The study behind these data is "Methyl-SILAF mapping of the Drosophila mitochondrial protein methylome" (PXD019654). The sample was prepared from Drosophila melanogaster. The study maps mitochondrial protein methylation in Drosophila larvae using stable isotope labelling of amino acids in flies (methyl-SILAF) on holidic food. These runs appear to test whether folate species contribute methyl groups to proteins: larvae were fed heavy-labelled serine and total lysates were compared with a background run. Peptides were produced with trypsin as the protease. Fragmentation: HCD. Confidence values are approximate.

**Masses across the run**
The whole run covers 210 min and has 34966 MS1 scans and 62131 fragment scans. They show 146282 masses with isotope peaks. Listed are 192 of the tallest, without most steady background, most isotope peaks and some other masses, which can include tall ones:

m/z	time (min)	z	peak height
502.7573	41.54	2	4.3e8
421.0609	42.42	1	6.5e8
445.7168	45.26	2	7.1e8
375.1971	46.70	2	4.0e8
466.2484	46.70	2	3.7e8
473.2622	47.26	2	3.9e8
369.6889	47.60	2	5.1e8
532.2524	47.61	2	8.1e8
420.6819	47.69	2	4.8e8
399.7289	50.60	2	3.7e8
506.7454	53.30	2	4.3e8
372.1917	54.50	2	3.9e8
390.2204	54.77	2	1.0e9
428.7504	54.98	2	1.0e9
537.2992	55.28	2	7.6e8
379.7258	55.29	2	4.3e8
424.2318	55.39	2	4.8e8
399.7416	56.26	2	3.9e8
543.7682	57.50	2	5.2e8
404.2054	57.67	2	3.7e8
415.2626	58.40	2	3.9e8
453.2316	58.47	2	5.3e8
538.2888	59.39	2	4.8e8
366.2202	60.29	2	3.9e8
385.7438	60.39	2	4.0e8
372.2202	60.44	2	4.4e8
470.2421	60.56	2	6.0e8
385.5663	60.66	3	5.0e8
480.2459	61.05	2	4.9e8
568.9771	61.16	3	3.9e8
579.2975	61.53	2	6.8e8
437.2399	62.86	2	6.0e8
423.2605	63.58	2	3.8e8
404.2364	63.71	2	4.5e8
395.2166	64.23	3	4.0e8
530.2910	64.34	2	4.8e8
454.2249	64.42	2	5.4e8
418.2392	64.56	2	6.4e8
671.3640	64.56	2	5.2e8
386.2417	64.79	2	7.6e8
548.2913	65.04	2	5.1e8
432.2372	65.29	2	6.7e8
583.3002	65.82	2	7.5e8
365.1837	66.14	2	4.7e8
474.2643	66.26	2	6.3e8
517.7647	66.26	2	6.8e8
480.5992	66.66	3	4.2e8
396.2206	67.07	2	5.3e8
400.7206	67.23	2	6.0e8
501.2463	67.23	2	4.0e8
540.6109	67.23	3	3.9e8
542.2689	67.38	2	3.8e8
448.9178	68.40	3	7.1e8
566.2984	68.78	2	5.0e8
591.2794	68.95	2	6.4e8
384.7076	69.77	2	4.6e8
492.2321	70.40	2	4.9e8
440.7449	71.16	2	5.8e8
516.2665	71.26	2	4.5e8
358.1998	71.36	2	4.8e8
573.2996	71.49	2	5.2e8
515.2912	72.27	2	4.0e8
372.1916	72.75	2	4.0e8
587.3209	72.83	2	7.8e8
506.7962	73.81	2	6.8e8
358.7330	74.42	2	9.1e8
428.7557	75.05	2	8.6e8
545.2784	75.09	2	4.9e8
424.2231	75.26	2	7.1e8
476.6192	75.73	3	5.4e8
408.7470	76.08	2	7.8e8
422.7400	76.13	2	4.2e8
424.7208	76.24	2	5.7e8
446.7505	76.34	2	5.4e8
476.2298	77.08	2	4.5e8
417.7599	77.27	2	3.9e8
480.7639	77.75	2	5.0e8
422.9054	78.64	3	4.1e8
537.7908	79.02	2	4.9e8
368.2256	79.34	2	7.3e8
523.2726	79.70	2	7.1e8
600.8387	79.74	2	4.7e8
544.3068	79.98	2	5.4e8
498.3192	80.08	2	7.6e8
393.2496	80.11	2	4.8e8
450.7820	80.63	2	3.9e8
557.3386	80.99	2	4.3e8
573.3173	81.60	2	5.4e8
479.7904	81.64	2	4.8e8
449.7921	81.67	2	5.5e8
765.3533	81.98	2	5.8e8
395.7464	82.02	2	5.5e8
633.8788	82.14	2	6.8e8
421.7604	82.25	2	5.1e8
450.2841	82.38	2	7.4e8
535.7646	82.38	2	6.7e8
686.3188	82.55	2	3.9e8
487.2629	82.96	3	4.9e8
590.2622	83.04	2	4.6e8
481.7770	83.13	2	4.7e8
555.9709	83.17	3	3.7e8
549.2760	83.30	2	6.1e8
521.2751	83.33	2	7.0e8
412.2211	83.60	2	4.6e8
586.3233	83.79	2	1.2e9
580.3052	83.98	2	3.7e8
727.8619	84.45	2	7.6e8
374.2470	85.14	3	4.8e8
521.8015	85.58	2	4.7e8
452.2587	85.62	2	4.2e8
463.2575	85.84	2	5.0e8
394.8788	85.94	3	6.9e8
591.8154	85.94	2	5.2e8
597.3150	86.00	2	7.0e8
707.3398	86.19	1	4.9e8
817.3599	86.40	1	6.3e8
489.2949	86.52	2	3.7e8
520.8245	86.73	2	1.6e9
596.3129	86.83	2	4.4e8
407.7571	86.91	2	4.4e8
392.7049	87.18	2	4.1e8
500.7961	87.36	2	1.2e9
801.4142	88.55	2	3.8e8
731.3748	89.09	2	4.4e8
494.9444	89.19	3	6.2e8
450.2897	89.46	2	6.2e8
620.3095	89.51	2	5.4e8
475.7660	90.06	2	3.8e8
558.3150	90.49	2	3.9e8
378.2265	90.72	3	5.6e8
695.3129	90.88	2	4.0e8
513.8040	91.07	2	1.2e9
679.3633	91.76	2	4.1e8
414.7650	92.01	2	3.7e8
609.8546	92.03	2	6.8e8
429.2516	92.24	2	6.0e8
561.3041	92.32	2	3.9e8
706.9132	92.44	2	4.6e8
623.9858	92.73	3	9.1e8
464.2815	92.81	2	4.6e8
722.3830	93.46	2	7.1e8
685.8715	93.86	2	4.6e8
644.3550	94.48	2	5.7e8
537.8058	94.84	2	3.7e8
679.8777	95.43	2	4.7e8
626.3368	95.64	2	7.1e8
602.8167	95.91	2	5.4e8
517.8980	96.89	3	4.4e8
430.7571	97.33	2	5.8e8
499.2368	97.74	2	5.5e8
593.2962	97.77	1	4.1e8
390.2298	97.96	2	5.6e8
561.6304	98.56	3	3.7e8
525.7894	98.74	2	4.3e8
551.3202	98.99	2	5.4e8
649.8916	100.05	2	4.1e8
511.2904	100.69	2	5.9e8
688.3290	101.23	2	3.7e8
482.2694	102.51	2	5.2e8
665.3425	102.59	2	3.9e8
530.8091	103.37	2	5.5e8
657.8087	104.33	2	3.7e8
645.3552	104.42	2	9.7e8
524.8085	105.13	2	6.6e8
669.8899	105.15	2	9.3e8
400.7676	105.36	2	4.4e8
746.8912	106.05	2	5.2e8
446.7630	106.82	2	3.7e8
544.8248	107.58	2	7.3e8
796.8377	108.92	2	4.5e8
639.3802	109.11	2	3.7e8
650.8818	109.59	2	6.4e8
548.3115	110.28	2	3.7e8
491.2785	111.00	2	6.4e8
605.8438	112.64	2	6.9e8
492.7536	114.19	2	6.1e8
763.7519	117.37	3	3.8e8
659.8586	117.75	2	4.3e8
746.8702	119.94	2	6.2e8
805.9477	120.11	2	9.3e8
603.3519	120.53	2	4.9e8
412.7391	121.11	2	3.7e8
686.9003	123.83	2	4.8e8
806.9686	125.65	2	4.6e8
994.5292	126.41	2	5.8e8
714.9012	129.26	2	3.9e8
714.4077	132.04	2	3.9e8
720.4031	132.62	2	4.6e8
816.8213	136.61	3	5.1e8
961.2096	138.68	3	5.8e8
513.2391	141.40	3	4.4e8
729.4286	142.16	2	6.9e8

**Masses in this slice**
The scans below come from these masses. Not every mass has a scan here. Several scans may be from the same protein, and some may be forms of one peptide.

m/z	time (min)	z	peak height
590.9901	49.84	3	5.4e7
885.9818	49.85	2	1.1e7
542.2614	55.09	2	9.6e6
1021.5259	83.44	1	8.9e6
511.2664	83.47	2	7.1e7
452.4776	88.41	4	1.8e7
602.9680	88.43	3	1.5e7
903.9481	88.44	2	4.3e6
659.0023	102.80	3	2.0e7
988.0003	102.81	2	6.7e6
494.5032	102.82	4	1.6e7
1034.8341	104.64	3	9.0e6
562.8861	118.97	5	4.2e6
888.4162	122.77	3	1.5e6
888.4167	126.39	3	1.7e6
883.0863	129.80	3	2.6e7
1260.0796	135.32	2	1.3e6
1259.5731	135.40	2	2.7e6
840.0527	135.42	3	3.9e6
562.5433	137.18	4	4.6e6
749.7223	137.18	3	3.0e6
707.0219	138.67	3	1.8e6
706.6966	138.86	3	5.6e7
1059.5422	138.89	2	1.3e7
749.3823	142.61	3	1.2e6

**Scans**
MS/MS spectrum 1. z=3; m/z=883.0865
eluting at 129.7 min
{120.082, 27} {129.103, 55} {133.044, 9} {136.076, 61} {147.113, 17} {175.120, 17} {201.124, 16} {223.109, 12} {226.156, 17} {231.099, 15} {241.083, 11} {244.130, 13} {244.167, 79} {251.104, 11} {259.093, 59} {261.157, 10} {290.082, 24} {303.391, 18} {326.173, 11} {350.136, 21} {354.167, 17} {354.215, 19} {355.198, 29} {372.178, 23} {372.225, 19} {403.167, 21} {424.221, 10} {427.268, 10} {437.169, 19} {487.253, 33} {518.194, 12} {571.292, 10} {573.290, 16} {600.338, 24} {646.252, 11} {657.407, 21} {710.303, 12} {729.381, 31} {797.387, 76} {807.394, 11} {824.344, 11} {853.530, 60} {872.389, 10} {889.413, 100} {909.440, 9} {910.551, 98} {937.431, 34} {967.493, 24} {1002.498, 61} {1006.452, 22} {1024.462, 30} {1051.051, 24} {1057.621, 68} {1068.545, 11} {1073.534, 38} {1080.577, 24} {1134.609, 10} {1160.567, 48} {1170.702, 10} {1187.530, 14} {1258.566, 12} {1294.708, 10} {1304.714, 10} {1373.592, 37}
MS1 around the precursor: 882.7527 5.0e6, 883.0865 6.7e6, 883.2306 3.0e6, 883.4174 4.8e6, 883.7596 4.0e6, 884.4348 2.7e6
Interpreted peaks: y1+ = 147.113, y2+ = 244.167, y3+ = 372.225, y4+ = 487.253, y4++ = 244.130, y5+ = 600.338, y6+ = 729.381, y7+ = 889.413, y8+ = 1002.498, y9+ = 1073.534, y10+ = 1160.567, b6+ = 710.303, b7+ = 824.344, b8+ = 937.431, b9+ = 1024.462, b10+ = 1187.530, b11+ = 1258.566, b12+ = 1373.592, y1-H2O+ = 129.103, y2-H2O+ = 226.156, y3-H2O+ = 354.215, y3-NH3+ = 355.198, y7-NH3+ = 872.389, b9-H2O+ = 1006.452, a8+ = 909.440, internal IS = 201.124, internal SY-CO = 223.109, internal SY = 251.104, internal C[Carbamidomethyl]E = 290.082, internal YAD = 350.136, internal IC[Carbamidomethyl]E = 403.167, internal SYAD = 437.169, internal C[Carbamidomethyl]EID = 518.194, Imm-F = 120.082, Imm-C(cam) = 133.044, Imm-Y = 136.076
Ranking:
  KFMMGDNISYADLSAIC[Carbamidomethyl]EIDQPK at M+1 - almost certain
Protein: GH16740p (GstT4, Q8MRM0)

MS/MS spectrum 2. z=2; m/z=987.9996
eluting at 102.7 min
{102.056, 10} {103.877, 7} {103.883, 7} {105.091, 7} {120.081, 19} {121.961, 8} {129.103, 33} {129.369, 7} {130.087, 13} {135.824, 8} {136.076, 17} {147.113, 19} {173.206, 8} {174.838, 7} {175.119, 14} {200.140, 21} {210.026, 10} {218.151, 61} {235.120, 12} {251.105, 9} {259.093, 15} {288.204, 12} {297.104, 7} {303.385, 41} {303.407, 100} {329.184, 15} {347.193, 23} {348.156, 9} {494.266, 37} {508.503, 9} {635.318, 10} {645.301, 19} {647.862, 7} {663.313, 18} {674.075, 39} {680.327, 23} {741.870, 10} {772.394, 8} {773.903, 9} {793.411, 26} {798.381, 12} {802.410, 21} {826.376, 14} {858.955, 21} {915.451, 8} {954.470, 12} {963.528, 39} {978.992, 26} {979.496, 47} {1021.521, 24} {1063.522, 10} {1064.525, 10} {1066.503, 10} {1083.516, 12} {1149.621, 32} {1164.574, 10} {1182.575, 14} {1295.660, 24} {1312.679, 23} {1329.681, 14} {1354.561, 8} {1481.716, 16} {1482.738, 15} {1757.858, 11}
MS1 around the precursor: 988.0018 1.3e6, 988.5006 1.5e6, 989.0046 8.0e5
Interpreted peaks: y1+ = 147.113, y2+ = 218.151, y3+ = 347.193, y4+ = 494.266, y6+ = 680.327, y7+ = 793.411, y9+ = 1021.521, y10+ = 1149.621, y11+ = 1312.679, y13++ = 773.903, y14++ = 802.410, y15++ = 858.955, b2+ = 259.093, b6+ = 663.313, b7+ = 826.376, b8+ = 954.470, b9+ = 1083.516, b10+ = 1182.575, b11+ = 1295.660, b13+ = 1481.716, b15+ = 1757.858, y1-H2O+ = 129.103, y1-NH3+ = 130.087, y2-H2O+ = 200.140, y3-H2O+ = 329.184, b6-H2O+ = 645.301, b10-H2O+ = 1164.574, a1+ = 102.056, a6+ = 635.318, a7+ = 798.381, precursor-H2O++ = 978.992, precursor-NH3++ = 979.496, internal PH = 235.120, internal FEA = 348.156, Imm-F = 120.081, Imm-Y = 136.076
Ranking:
  EELGPHYKEVLGEFEAK - almost certain
Protein: GH16740p (GstT4, Q8MRM0)

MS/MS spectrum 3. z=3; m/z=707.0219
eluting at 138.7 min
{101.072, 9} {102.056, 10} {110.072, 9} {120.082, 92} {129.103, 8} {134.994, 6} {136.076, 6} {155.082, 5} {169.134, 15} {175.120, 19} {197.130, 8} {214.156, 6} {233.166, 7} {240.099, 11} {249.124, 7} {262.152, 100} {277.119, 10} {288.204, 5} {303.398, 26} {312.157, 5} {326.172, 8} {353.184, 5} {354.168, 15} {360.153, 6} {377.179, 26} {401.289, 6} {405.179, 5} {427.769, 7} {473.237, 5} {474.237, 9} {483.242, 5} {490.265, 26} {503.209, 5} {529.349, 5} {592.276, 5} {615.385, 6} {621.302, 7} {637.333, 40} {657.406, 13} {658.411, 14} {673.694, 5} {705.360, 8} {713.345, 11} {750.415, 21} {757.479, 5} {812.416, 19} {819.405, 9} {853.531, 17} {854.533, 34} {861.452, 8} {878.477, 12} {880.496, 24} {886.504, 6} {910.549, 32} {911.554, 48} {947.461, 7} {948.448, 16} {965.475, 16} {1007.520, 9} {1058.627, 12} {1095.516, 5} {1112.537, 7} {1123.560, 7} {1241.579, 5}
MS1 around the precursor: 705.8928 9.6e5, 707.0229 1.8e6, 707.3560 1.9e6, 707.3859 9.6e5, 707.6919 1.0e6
Interpreted peaks: y1+ = 175.120, y2+ = 262.152, y3+ = 377.179, y4+ = 490.265, y5+ = 637.333, y6+ = 750.415, y7+ = 878.477, y8+ = 1007.520, b8+ = 965.475, b8++ = 483.242, b9+ = 1112.537, b10+ = 1241.579, b10++ = 621.302, y3-NH3+ = 360.153, y4-NH3+ = 473.237, y7-NH3+ = 861.452, b3-H2O+ = 353.184, b3-NH3+ = 354.168, b5-NH3+ = 592.276, b6-NH3+ = 705.360, b7-NH3+ = 819.405, b8-H2O+ = 947.461, b8-NH3+ = 948.448, b8-H2O++ = 474.237, b9-NH3+ = 1095.516, a1+ = 101.072, a2+ = 214.156, internal EF-CO = 249.124, internal EF = 277.119, internal FEQ = 405.179, Imm-E = 102.056, Imm-H = 110.072, Imm-F = 120.082
Ranking:
  QLEHTLNEFEQLFLN[Deamidated]SR - almost certain
Protein: GH16740p (GstT4, Q8MRM0)

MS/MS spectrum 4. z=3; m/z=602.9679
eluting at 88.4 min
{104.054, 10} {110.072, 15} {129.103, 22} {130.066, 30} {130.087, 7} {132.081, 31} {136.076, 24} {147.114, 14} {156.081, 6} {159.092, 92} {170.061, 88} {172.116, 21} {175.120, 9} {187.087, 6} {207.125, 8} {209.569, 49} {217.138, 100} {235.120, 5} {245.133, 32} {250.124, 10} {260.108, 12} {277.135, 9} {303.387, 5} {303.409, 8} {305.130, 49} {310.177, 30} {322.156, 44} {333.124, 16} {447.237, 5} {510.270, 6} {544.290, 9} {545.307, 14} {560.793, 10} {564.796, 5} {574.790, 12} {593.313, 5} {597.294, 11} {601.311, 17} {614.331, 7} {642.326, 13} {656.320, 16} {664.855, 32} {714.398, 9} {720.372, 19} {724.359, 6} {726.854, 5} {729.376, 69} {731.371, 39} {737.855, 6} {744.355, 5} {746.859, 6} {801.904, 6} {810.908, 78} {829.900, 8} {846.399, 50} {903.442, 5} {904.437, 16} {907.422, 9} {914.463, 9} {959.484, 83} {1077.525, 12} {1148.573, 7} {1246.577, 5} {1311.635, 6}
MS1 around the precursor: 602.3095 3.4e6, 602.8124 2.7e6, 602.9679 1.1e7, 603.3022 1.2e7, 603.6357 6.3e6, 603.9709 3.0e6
Interpreted peaks: y1+ = 147.114, y2+ = 310.177, y3+ = 447.237, y4+ = 544.290, y5+ = 601.311, y6+ = 714.398, y9++ = 564.796, y10++ = 614.331, y11++ = 664.855, y12++ = 729.376, y13++ = 810.908, y1-H2O+ = 129.103, y1-NH3+ = 130.087, y12-H2O++ = 720.372, y13-H2O++ = 801.904, b10-NH3+ = 1246.577, a2+ = 322.156, precursor-NH3+++ = 597.294, Imm-H = 110.072, Imm-Y = 136.076, Imm-W = 159.092
Ranking:
  WYETVREELGPHYK - almost certain
Protein: GH16740p (GstT4, Q8MRM0)
Probably co-isolated: MILDGEIQER, 2+, precursor 602.31. Ions: y1+ = 175.120, b2+ = 245.133, y4+ = 545.307, y6+ = 731.371, y7+ = 846.399, y8+ = 959.484

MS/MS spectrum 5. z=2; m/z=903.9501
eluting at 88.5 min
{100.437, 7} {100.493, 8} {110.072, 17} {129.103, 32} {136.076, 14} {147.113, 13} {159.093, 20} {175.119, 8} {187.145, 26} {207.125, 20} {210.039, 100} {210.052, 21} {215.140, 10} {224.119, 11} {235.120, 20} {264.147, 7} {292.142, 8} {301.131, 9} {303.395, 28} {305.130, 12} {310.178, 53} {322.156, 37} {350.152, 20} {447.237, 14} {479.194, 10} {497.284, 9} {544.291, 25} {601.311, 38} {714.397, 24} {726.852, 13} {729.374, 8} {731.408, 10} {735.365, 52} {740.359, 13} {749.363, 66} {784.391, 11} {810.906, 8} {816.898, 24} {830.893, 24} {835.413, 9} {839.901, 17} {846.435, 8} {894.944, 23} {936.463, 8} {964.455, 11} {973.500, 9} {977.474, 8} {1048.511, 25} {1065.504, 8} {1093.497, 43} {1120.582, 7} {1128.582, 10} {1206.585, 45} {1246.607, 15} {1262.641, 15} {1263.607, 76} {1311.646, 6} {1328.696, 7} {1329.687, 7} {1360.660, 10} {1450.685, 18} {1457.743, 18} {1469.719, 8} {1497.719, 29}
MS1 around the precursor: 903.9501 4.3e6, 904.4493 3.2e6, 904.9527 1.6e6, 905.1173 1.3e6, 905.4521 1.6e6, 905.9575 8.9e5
The same neutral mass as scan 4, in a different charge state and at about the same time. The peaks in common include scan 4's y1+, y2+, y3+, y4+, y5+, y6+, y12++ and y13++.
Interpreted peaks: y1+ = 147.113, y2+ = 310.178, y3+ = 447.237, y4+ = 544.291, y5+ = 601.311, y6+ = 714.397, y9+ = 1128.582, y11+ = 1328.696, y12+ = 1457.743, y12++ = 729.374, y13++ = 810.906, b2+ = 350.152, b3+ = 479.194, b6+ = 835.413, b7+ = 964.455, b8+ = 1093.497, b9+ = 1206.585, b10+ = 1263.607, b11+ = 1360.660, b12+ = 1497.719, b12++ = 749.363, b13++ = 830.893, y1-H2O+ = 129.103, b12-H2O++ = 740.359, a2+ = 322.156, a7+ = 936.463, a8+ = 1065.504, a12+ = 1469.719, precursor-H2O++ = 894.944, internal PH-CO = 207.125, internal PH = 235.120, internal GPH = 292.142, internal HY = 301.131, Imm-H = 110.072, Imm-Y = 136.076, Imm-W = 159.093
Ranking:
  WYETVREELGPHYK - almost certain
Protein: GH16740p (GstT4, Q8MRM0)

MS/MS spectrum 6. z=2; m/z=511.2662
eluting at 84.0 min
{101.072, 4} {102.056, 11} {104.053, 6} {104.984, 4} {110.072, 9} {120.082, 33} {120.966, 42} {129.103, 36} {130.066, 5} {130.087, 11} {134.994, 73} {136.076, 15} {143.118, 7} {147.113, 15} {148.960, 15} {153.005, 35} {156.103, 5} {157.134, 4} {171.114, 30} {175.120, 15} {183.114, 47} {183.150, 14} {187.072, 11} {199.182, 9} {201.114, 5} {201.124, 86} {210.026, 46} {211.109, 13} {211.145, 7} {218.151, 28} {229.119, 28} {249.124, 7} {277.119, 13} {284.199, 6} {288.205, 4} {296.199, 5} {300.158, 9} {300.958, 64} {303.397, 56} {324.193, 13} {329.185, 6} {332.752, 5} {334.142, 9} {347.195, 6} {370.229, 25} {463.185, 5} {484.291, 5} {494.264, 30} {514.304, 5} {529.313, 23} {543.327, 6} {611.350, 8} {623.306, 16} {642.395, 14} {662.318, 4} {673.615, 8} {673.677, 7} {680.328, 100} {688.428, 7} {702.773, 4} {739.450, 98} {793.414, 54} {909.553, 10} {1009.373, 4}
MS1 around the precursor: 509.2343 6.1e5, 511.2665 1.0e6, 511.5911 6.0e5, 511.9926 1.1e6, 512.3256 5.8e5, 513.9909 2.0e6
Relative to scan 2, this peptide measures about 953.47 Da lighter. The peaks in common include that scan's y1+, y2+, y3+, y4+, y6+ and y7+.
Interpreted peaks: y1+ = 147.113, y2+ = 218.151, y3+ = 347.195, y4+ = 494.264, y5+ = 623.306, y6+ = 680.328, y7+ = 793.414, b2+ = 229.119, y1-H2O+ = 129.103, y1-NH3+ = 130.087, y3-H2O+ = 329.185, y6-H2O+ = 662.318, b2-H2O+ = 211.109, b3-H2O+ = 324.193, a1+ = 102.056, a2+ = 201.124, internal LGE = 300.158, internal GEF = 334.142, internal GEFE = 463.185, Imm-F = 120.082
Ranking:
  EVLGEFEAK - almost certain
Protein: GH16740p (GstT4, Q8MRM0)

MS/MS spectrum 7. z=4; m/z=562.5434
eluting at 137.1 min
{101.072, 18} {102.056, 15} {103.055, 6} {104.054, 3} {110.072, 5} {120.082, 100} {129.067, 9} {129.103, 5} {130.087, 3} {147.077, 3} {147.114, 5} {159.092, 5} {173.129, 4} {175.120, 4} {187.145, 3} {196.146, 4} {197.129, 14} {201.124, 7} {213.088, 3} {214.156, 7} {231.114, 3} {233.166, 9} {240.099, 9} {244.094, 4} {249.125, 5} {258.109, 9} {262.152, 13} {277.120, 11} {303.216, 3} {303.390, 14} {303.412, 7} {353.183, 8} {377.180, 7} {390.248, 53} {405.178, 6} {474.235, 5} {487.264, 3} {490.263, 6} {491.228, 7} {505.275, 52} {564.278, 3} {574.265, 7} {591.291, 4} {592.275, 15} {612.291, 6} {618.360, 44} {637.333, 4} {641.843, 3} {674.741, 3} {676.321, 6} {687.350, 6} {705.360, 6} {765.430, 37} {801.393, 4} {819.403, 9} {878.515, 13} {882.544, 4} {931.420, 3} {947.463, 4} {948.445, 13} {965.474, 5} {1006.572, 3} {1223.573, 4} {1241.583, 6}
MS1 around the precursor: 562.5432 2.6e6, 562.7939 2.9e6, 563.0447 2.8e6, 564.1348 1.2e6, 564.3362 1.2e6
Relative to scan 3, this peptide measures about 128.10 Da heavier. Recurring here: scan 3's b8+ and b10+. Shifted by that mass: scan 3's y1+ to 303.216 (y2+ here), y2+ to 390.248 (y3+ here), y3+ to 505.275 (y4+ here), y4+ to 618.360 (y5+ here), y5+ to 765.430 (y6+ here).
Interpreted peaks: y1+ = 147.114, y2+ = 303.216, y3+ = 390.248, y4+ = 505.275, y5+ = 618.360, y6+ = 765.430, y7+ = 878.515, y8+ = 1006.572, y10++ = 641.843, b8+ = 965.474, b10+ = 1241.583, y1-H2O+ = 129.103, y1-NH3+ = 130.087, y4-H2O+ = 487.264, b3-H2O+ = 353.183, b4-NH3+ = 491.228, b5-H2O+ = 591.291, b5-NH3+ = 592.275, b6-NH3+ = 705.360, b7-NH3+ = 819.403, b8-H2O+ = 947.463, b8-NH3+ = 948.445, b8-H2O++ = 474.235, b10-H2O+ = 1223.573, b10-H2O++ = 612.291, b11-H2O++ = 676.321, a1+ = 101.072, a2+ = 214.156, internal EQ-H2O = 240.099, internal NE = 244.094, internal EF-CO = 249.125, internal EQ = 258.109, internal EF = 277.120, internal FEQ = 405.178, Imm-E = 102.056, Imm-H = 110.072, Imm-F = 120.082
Ranking:
  QLEHTLNEFEQLFLN[Deamidated]SRK - almost certain
Protein: GH16740p (GstT4, Q8MRM0)

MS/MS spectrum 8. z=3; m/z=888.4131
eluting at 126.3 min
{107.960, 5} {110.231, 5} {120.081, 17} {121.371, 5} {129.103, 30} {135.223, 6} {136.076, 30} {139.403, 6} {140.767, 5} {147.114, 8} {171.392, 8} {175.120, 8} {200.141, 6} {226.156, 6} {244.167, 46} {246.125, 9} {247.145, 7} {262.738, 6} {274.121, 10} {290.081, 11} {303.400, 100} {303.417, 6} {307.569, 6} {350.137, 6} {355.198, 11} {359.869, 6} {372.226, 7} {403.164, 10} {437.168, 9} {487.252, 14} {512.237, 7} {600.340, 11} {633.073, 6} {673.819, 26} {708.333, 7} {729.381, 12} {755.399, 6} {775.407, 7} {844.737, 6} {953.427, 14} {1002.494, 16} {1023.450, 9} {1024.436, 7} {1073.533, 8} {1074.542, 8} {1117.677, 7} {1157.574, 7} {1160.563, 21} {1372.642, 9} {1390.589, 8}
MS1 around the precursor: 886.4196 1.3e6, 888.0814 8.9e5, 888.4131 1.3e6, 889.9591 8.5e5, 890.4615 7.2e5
Interpreted peaks: y1+ = 147.114, y2+ = 244.167, y3+ = 372.226, y4+ = 487.252, y5+ = 600.340, y6+ = 729.381, y8+ = 1002.494, y9+ = 1073.533, y10+ = 1160.563, b8+ = 953.427, y1-H2O+ = 129.103, y2-H2O+ = 226.156, y3-NH3+ = 355.198, b18-NH3++ = 1023.450, internal YAD = 350.137, internal IC[Carbamidomethyl]E = 403.164, internal SYAD = 437.168, Imm-F = 120.081, Imm-Y = 136.076, y9+ isotope = 1074.542
Ranking:
  KFMM[Oxidation]GDNISYADLSAIC[Carbamidomethyl]EIDQPK at M+1 - about even
  KFM[Oxidation]MGDNISYADLSAIC[Carbamidomethyl]EIDQPK at M+1 - about even
  KFM[Oxidation]MGDN[Deamidated]ISYADLSAIC[Carbamidomethyl]EIDQPK - less likely
Protein: GH16740p (GstT4, Q8MRM0)

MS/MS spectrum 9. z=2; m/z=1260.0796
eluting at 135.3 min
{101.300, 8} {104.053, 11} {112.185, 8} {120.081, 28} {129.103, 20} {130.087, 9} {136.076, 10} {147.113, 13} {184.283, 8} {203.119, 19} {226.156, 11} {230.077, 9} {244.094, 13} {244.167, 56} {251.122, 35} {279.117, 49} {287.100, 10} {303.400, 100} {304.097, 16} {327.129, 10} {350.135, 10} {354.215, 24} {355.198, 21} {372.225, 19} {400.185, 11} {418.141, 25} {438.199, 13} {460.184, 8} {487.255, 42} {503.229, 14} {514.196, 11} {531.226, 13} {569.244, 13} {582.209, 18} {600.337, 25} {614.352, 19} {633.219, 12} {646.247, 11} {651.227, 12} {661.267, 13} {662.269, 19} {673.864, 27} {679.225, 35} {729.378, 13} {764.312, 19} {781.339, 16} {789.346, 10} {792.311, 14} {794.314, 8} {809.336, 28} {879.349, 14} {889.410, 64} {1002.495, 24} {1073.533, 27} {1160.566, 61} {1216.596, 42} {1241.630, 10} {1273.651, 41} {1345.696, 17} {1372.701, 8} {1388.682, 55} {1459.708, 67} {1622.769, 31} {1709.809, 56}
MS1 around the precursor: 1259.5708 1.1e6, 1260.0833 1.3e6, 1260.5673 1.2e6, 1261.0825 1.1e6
Interpreted peaks: y1+ = 147.113, y2+ = 244.167, y3+ = 372.225, y4+ = 487.255, y5+ = 600.337, y6+ = 729.378, y7+ = 889.410, y8+ = 1002.495, y9+ = 1073.533, y10+ = 1160.566, y11+ = 1273.651, y12+ = 1388.682, y13+ = 1459.708, y14+ = 1622.769, y15+ = 1709.809, b2+ = 279.117, b5+ = 582.209, b7+ = 809.336, y1-H2O+ = 129.103, y1-NH3+ = 130.087, y2-H2O+ = 226.156, y3-H2O+ = 354.215, y3-NH3+ = 355.198, b6-NH3+ = 679.225, b7-NH3+ = 792.311, b8-NH3+ = 879.349, a2+ = 251.122, a7+ = 781.339, internal DN = 230.077, internal DQ = 244.094, internal GDN = 287.100, internal MGD = 304.097, internal YAD = 350.135, internal GDNI = 400.185, internal MGDN = 418.141, Imm-M = 104.053, Imm-F = 120.081, Imm-Y = 136.076
Ranking:
  FMMGDNISYADLSAIC[Carbamidomethyl]EIDQPK at M+1 - almost certain
Protein: GH16740p (GstT4, Q8MRM0)

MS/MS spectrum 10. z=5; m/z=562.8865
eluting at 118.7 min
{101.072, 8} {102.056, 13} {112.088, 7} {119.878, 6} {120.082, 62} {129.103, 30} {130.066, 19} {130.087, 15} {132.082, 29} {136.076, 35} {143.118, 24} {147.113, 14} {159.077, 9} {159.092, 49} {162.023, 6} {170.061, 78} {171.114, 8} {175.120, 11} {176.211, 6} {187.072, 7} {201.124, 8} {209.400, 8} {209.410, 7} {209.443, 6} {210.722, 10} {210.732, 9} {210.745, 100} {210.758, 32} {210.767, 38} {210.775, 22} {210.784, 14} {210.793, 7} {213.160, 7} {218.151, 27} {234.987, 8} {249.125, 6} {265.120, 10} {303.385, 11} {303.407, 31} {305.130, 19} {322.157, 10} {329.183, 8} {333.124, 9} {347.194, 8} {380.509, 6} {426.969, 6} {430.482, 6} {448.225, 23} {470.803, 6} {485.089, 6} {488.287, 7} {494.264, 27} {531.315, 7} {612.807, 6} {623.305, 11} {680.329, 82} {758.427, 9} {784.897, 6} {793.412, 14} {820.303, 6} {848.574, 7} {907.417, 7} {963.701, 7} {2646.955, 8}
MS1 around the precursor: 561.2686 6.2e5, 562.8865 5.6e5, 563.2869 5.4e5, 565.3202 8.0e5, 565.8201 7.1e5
Interpreted peaks: y1+ = 147.113, y2+ = 218.151, y3+ = 347.194, y4+ = 494.264, y5+ = 623.305, y6+ = 680.329, y7+ = 793.412, y1-H2O+ = 129.103, y1-NH3+ = 130.087, y2-NH3+ = 201.124, y3-H2O+ = 329.183, a2+ = 322.157, Imm-E = 102.056, Imm-R-NH3 = 112.088, Imm-F = 120.082, Imm-Y = 136.076, Imm-W = 159.092
Ranking:
  WYETVREELGPHYKEVLGEFEAK at M+1 - highly likely
Protein: GH16740p (GstT4, Q8MRM0)

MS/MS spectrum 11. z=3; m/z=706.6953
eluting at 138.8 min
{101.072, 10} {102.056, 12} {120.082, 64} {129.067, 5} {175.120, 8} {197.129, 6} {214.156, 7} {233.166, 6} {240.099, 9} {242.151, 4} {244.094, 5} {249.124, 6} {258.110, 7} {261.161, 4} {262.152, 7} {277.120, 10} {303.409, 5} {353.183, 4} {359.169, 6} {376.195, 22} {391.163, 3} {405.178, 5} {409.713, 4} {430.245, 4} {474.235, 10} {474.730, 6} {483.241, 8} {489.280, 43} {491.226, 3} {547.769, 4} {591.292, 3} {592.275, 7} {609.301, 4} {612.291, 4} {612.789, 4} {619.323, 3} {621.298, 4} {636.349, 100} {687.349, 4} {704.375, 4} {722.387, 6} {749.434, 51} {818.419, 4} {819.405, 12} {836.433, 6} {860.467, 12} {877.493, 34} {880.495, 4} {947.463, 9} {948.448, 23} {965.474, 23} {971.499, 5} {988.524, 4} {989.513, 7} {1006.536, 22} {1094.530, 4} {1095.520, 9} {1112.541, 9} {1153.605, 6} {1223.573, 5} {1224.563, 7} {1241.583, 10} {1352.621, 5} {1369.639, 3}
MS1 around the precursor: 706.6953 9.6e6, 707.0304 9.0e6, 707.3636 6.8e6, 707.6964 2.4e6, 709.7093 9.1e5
Relative to scan 3, this peptide measures about 0.98 Da lighter. The peaks in common include scan 3's b8+, b8++, b9+, b10+, b10++, y1+ and y2+. Moved by the same mass: that scan's y3+ to 376.195, y4+ to 489.280, y5+ to 636.349, y6+ to 749.434, y7+ to 877.493.
Interpreted peaks: y1+ = 175.120, y2+ = 262.152, y3+ = 376.195, y4+ = 489.280, y5+ = 636.349, y6+ = 749.434, y7+ = 877.493, y8+ = 1006.536, y9+ = 1153.605, b2+ = 242.151, b5+ = 609.301, b6+ = 722.387, b7+ = 836.433, b8+ = 965.474, b8++ = 483.241, b9+ = 1112.541, b10+ = 1241.583, b10++ = 621.298, b11+ = 1369.639, y3-NH3+ = 359.169, y5-NH3+ = 619.323, y7-NH3+ = 860.467, y7-H2O++ = 430.245, y8-H2O+ = 988.524, y8-NH3+ = 989.513, b3-H2O+ = 353.183, b4-NH3+ = 491.226, b5-H2O+ = 591.292, b5-NH3+ = 592.275, b6-H2O+ = 704.375, b7-H2O+ = 818.419, b7-NH3+ = 819.405, b7-H2O++ = 409.713, b8-H2O+ = 947.463, b8-NH3+ = 948.448, b8-H2O++ = 474.235, b8-NH3++ = 474.730, b9-H2O+ = 1094.530, b9-NH3+ = 1095.520, b9-H2O++ = 547.769, b10-H2O+ = 1223.573, b10-NH3+ = 1224.563, b10-H2O++ = 612.291, b10-NH3++ = 612.789, b11-NH3+ = 1352.621, a1+ = 101.072, a2+ = 214.156, internal LF-CO = 233.166, internal EQ-H2O = 240.099, internal NE = 244.094, internal EF-CO = 249.124, internal EQ = 258.110, internal LF = 261.161, internal EF = 277.120, internal NEF = 391.163, internal FEQ = 405.178, Imm-E = 102.056, Imm-F = 120.082
Ranking:
  QLEHTLNEFEQLFLNSR - almost certain
Protein: GH16740p (GstT4, Q8MRM0)

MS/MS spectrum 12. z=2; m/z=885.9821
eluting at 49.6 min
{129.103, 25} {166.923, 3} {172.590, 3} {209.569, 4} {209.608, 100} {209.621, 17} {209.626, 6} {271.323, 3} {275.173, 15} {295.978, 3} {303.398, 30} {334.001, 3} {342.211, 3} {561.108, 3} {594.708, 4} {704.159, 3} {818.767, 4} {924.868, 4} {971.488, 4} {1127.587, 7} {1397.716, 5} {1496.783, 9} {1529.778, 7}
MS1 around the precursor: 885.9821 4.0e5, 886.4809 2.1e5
Interpreted peaks: y2+ = 275.173, y16+ = 1529.778, b10+ = 971.488, b12+ = 1127.587, b15+ = 1397.716, b16+ = 1496.783
Ranking:
  LKGSGSGQQQGVAQAVKQ - highly likely
Protein: GH16740p (GstT4, Q8MRM0)

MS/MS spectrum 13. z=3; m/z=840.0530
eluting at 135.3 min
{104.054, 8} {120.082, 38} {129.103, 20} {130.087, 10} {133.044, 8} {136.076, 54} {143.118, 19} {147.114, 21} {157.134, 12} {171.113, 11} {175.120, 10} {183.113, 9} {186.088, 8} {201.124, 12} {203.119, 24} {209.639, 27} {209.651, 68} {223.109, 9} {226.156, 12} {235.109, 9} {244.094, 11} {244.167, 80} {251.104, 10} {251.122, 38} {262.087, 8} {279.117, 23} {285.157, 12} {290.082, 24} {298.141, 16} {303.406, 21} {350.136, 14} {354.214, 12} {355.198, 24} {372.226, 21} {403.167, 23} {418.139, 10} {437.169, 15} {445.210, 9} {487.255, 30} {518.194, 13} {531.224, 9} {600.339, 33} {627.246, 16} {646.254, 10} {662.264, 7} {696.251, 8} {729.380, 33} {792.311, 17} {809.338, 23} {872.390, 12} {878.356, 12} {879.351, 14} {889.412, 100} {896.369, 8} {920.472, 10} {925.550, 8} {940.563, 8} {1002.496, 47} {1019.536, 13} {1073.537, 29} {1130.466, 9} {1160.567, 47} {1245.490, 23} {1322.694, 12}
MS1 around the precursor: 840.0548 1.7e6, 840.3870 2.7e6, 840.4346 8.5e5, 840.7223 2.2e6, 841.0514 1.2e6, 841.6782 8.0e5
Interpreted peaks: y1+ = 147.114, y2+ = 244.167, y3+ = 372.226, y4+ = 487.255, y5+ = 600.339, y6+ = 729.380, y7+ = 889.412, y7++ = 445.210, y8+ = 1002.496, y9+ = 1073.537, y10+ = 1160.567, b2+ = 279.117, b6+ = 696.251, b7+ = 809.338, b8+ = 896.369, b10+ = 1130.466, b11+ = 1245.490, y1-H2O+ = 129.103, y1-NH3+ = 130.087, y2-H2O+ = 226.156, y3-H2O+ = 354.214, y3-NH3+ = 355.198, y7-NH3+ = 872.390, b7-NH3+ = 792.311, b8-H2O+ = 878.356, a2+ = 251.122, internal IS-H2O = 183.113, internal IS = 201.124, internal SY-CO = 223.109, internal YA = 235.109, internal DQ = 244.094, internal SY = 251.104, internal C[Carbamidomethyl]E-CO = 262.087, internal C[Carbamidomethyl]E = 290.082, internal YAD = 350.136, internal IC[Carbamidomethyl]E = 403.167, internal MGDN = 418.139, internal SYAD = 437.169, internal C[Carbamidomethyl]EID = 518.194, Imm-M = 104.054, Imm-F = 120.082, Imm-C(cam) = 133.044, Imm-Y = 136.076
Ranking:
  FMMGDNISYADLSAIC[Carbamidomethyl]EIDQPK - almost certain
Protein: GH16740p (GstT4, Q8MRM0)

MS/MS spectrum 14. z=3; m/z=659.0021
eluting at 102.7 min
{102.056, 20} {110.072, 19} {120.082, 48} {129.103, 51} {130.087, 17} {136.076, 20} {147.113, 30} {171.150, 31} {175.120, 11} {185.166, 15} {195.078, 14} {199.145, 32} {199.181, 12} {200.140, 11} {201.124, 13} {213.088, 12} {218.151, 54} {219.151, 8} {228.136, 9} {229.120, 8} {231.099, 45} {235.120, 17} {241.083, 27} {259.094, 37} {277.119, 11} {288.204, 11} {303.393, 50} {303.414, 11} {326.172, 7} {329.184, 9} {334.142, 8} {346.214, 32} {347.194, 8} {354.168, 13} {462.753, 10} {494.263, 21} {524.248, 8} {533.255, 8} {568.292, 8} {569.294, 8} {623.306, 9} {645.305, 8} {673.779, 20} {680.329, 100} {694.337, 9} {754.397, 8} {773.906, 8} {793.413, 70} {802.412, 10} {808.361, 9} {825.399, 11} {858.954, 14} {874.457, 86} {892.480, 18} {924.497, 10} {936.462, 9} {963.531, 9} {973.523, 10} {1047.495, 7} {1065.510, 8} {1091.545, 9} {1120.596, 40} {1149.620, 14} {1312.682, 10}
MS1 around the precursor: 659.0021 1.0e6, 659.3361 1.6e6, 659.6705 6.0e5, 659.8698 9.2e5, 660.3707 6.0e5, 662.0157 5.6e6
The same neutral mass as scan 2, in a different charge state and at about the same time. The peaks in common include scan 2's y4+, y6+, y7+, y10+, y11+, y13++, y14++ and y15++.
Interpreted peaks: y1+ = 147.113, y2+ = 218.151, y3+ = 347.194, y4+ = 494.263, y5+ = 623.306, y6+ = 680.329, y7+ = 793.413, y8+ = 892.480, y10+ = 1149.620, y11+ = 1312.682, y13++ = 773.906, y14++ = 802.412, y15++ = 858.954, b2+ = 259.094, y1-H2O+ = 129.103, y1-NH3+ = 130.087, y2-H2O+ = 200.140, y2-NH3+ = 201.124, y3-H2O+ = 329.184, b2-H2O+ = 241.083, b3-H2O+ = 354.168, b6-H2O+ = 645.305, b7-H2O+ = 808.361, b8-H2O+ = 936.462, b9-H2O+ = 1065.510, b9-H2O++ = 533.255, a1+ = 102.056, a2+ = 231.099, internal EV = 229.120, internal PH = 235.120, internal EF = 277.119, internal GEF = 334.142, internal PHYKEV = 754.397, Imm-H = 110.072, Imm-F = 120.082, Imm-Y = 136.076
Ranking:
  EELGPHYKEVLGEFEAK - almost certain
Protein: GH16740p (GstT4, Q8MRM0)

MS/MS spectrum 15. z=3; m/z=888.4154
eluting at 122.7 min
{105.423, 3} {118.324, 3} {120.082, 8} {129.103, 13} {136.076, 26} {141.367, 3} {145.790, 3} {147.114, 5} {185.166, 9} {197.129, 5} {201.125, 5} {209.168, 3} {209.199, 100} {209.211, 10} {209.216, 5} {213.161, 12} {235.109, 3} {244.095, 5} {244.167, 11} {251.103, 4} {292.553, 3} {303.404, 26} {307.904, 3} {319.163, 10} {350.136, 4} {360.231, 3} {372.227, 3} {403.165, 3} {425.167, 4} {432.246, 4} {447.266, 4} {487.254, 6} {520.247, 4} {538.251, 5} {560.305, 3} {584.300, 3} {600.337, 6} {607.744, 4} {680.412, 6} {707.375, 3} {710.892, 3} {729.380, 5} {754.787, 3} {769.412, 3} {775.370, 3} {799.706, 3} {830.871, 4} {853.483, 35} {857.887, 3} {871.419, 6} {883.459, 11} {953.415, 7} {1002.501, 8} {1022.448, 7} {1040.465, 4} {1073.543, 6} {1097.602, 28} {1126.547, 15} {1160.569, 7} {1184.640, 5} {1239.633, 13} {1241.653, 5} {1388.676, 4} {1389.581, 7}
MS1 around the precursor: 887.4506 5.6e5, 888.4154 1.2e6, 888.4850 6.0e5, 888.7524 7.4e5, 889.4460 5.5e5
Interpreted peaks: y1+ = 147.114, y2+ = 244.167, y3+ = 372.227, y4+ = 487.254, y5+ = 600.337, y6+ = 729.380, y8+ = 1002.501, y9+ = 1073.543, y10+ = 1160.569, y12+ = 1388.676, b8+ = 953.415, b9+ = 1040.465, b12+ = 1389.581, b15++ = 830.871, y1-H2O+ = 129.103, y7-H2O+ = 871.419, b9-H2O+ = 1022.448, internal YAD = 350.136, internal IC[Carbamidomethyl]E = 403.165, Imm-F = 120.082, Imm-Y = 136.076
Ranking:
  KFMM[Oxidation]GDNISYADLSAIC[Carbamidomethyl]EIDQPK at M+1 - about even
  KFM[Oxidation]MGDNISYADLSAIC[Carbamidomethyl]EIDQPK at M+1 - about even
Same sequence; the site is what is uncertain.
Protein: GH16740p (GstT4, Q8MRM0)

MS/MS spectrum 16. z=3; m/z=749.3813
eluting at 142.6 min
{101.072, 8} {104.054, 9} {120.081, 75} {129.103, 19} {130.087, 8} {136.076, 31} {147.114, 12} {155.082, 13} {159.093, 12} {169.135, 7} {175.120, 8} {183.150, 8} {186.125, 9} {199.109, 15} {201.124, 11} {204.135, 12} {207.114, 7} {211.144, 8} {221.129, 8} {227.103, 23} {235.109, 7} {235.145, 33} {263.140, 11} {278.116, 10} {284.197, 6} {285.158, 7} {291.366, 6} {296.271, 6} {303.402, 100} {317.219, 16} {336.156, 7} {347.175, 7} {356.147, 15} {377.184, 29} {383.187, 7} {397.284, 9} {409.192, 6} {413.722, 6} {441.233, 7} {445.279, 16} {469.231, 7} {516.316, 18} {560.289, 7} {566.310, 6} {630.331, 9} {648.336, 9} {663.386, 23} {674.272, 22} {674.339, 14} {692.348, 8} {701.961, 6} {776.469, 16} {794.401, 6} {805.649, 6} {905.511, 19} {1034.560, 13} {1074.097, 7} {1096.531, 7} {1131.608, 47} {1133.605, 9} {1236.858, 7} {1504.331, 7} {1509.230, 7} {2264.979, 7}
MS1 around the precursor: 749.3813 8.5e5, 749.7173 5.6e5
Interpreted peaks: none made
Ranking: none found

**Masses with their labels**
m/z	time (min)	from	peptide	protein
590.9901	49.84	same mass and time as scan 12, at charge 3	LKGSGSGQQQGVAQAVKQ	GstT4
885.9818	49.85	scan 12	LKGSGSGQQQGVAQAVKQ	GstT4
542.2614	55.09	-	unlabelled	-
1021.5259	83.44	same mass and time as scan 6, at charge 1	EVLGEFEAK	GstT4
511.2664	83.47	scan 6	EVLGEFEAK	GstT4
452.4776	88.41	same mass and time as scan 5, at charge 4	WYETVREELGPHYK	GstT4
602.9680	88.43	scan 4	WYETVREELGPHYK	GstT4
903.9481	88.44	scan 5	WYETVREELGPHYK	GstT4
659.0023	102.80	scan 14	EELGPHYKEVLGEFEAK	GstT4
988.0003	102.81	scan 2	EELGPHYKEVLGEFEAK	GstT4
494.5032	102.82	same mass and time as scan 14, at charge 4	EELGPHYKEVLGEFEAK	GstT4
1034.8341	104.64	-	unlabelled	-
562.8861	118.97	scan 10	WYETVREELGPHYKEVLGEFEAK at M+1	GstT4
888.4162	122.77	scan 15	KFMM[Oxidation]GDNISYADLSAIC[Carbamidomethyl]EIDQPK at M+1 (site uncertain)	GstT4
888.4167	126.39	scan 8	KFMM[Oxidation]GDNISYADLSAIC[Carbamidomethyl]EIDQPK at M+1 (modification uncertain)	GstT4
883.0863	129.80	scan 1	KFMMGDNISYADLSAIC[Carbamidomethyl]EIDQPK at M+1	GstT4
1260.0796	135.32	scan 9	FMMGDNISYADLSAIC[Carbamidomethyl]EIDQPK at M+1	GstT4
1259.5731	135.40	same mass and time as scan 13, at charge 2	FMMGDNISYADLSAIC[Carbamidomethyl]EIDQPK	GstT4
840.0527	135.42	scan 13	FMMGDNISYADLSAIC[Carbamidomethyl]EIDQPK	GstT4
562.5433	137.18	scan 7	QLEHTLNEFEQLFLN[Deamidated]SRK	GstT4
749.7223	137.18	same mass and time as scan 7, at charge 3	QLEHTLNEFEQLFLN[Deamidated]SRK	GstT4
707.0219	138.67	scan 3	QLEHTLNEFEQLFLN[Deamidated]SR	GstT4
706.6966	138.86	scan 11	QLEHTLNEFEQLFLNSR	GstT4
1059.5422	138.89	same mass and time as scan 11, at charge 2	QLEHTLNEFEQLFLNSR	GstT4
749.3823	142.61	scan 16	unlabelled	-

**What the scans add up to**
- Scans 1, 2, 3, 4, 5, 6, 7, 8, 9, 10, 11, 12, 13, 14 and 15: 9 peptides of GH16740p (GstT4, Q8MRM0). These scans cover residues 142-181 and 197-237 of its 237 residues.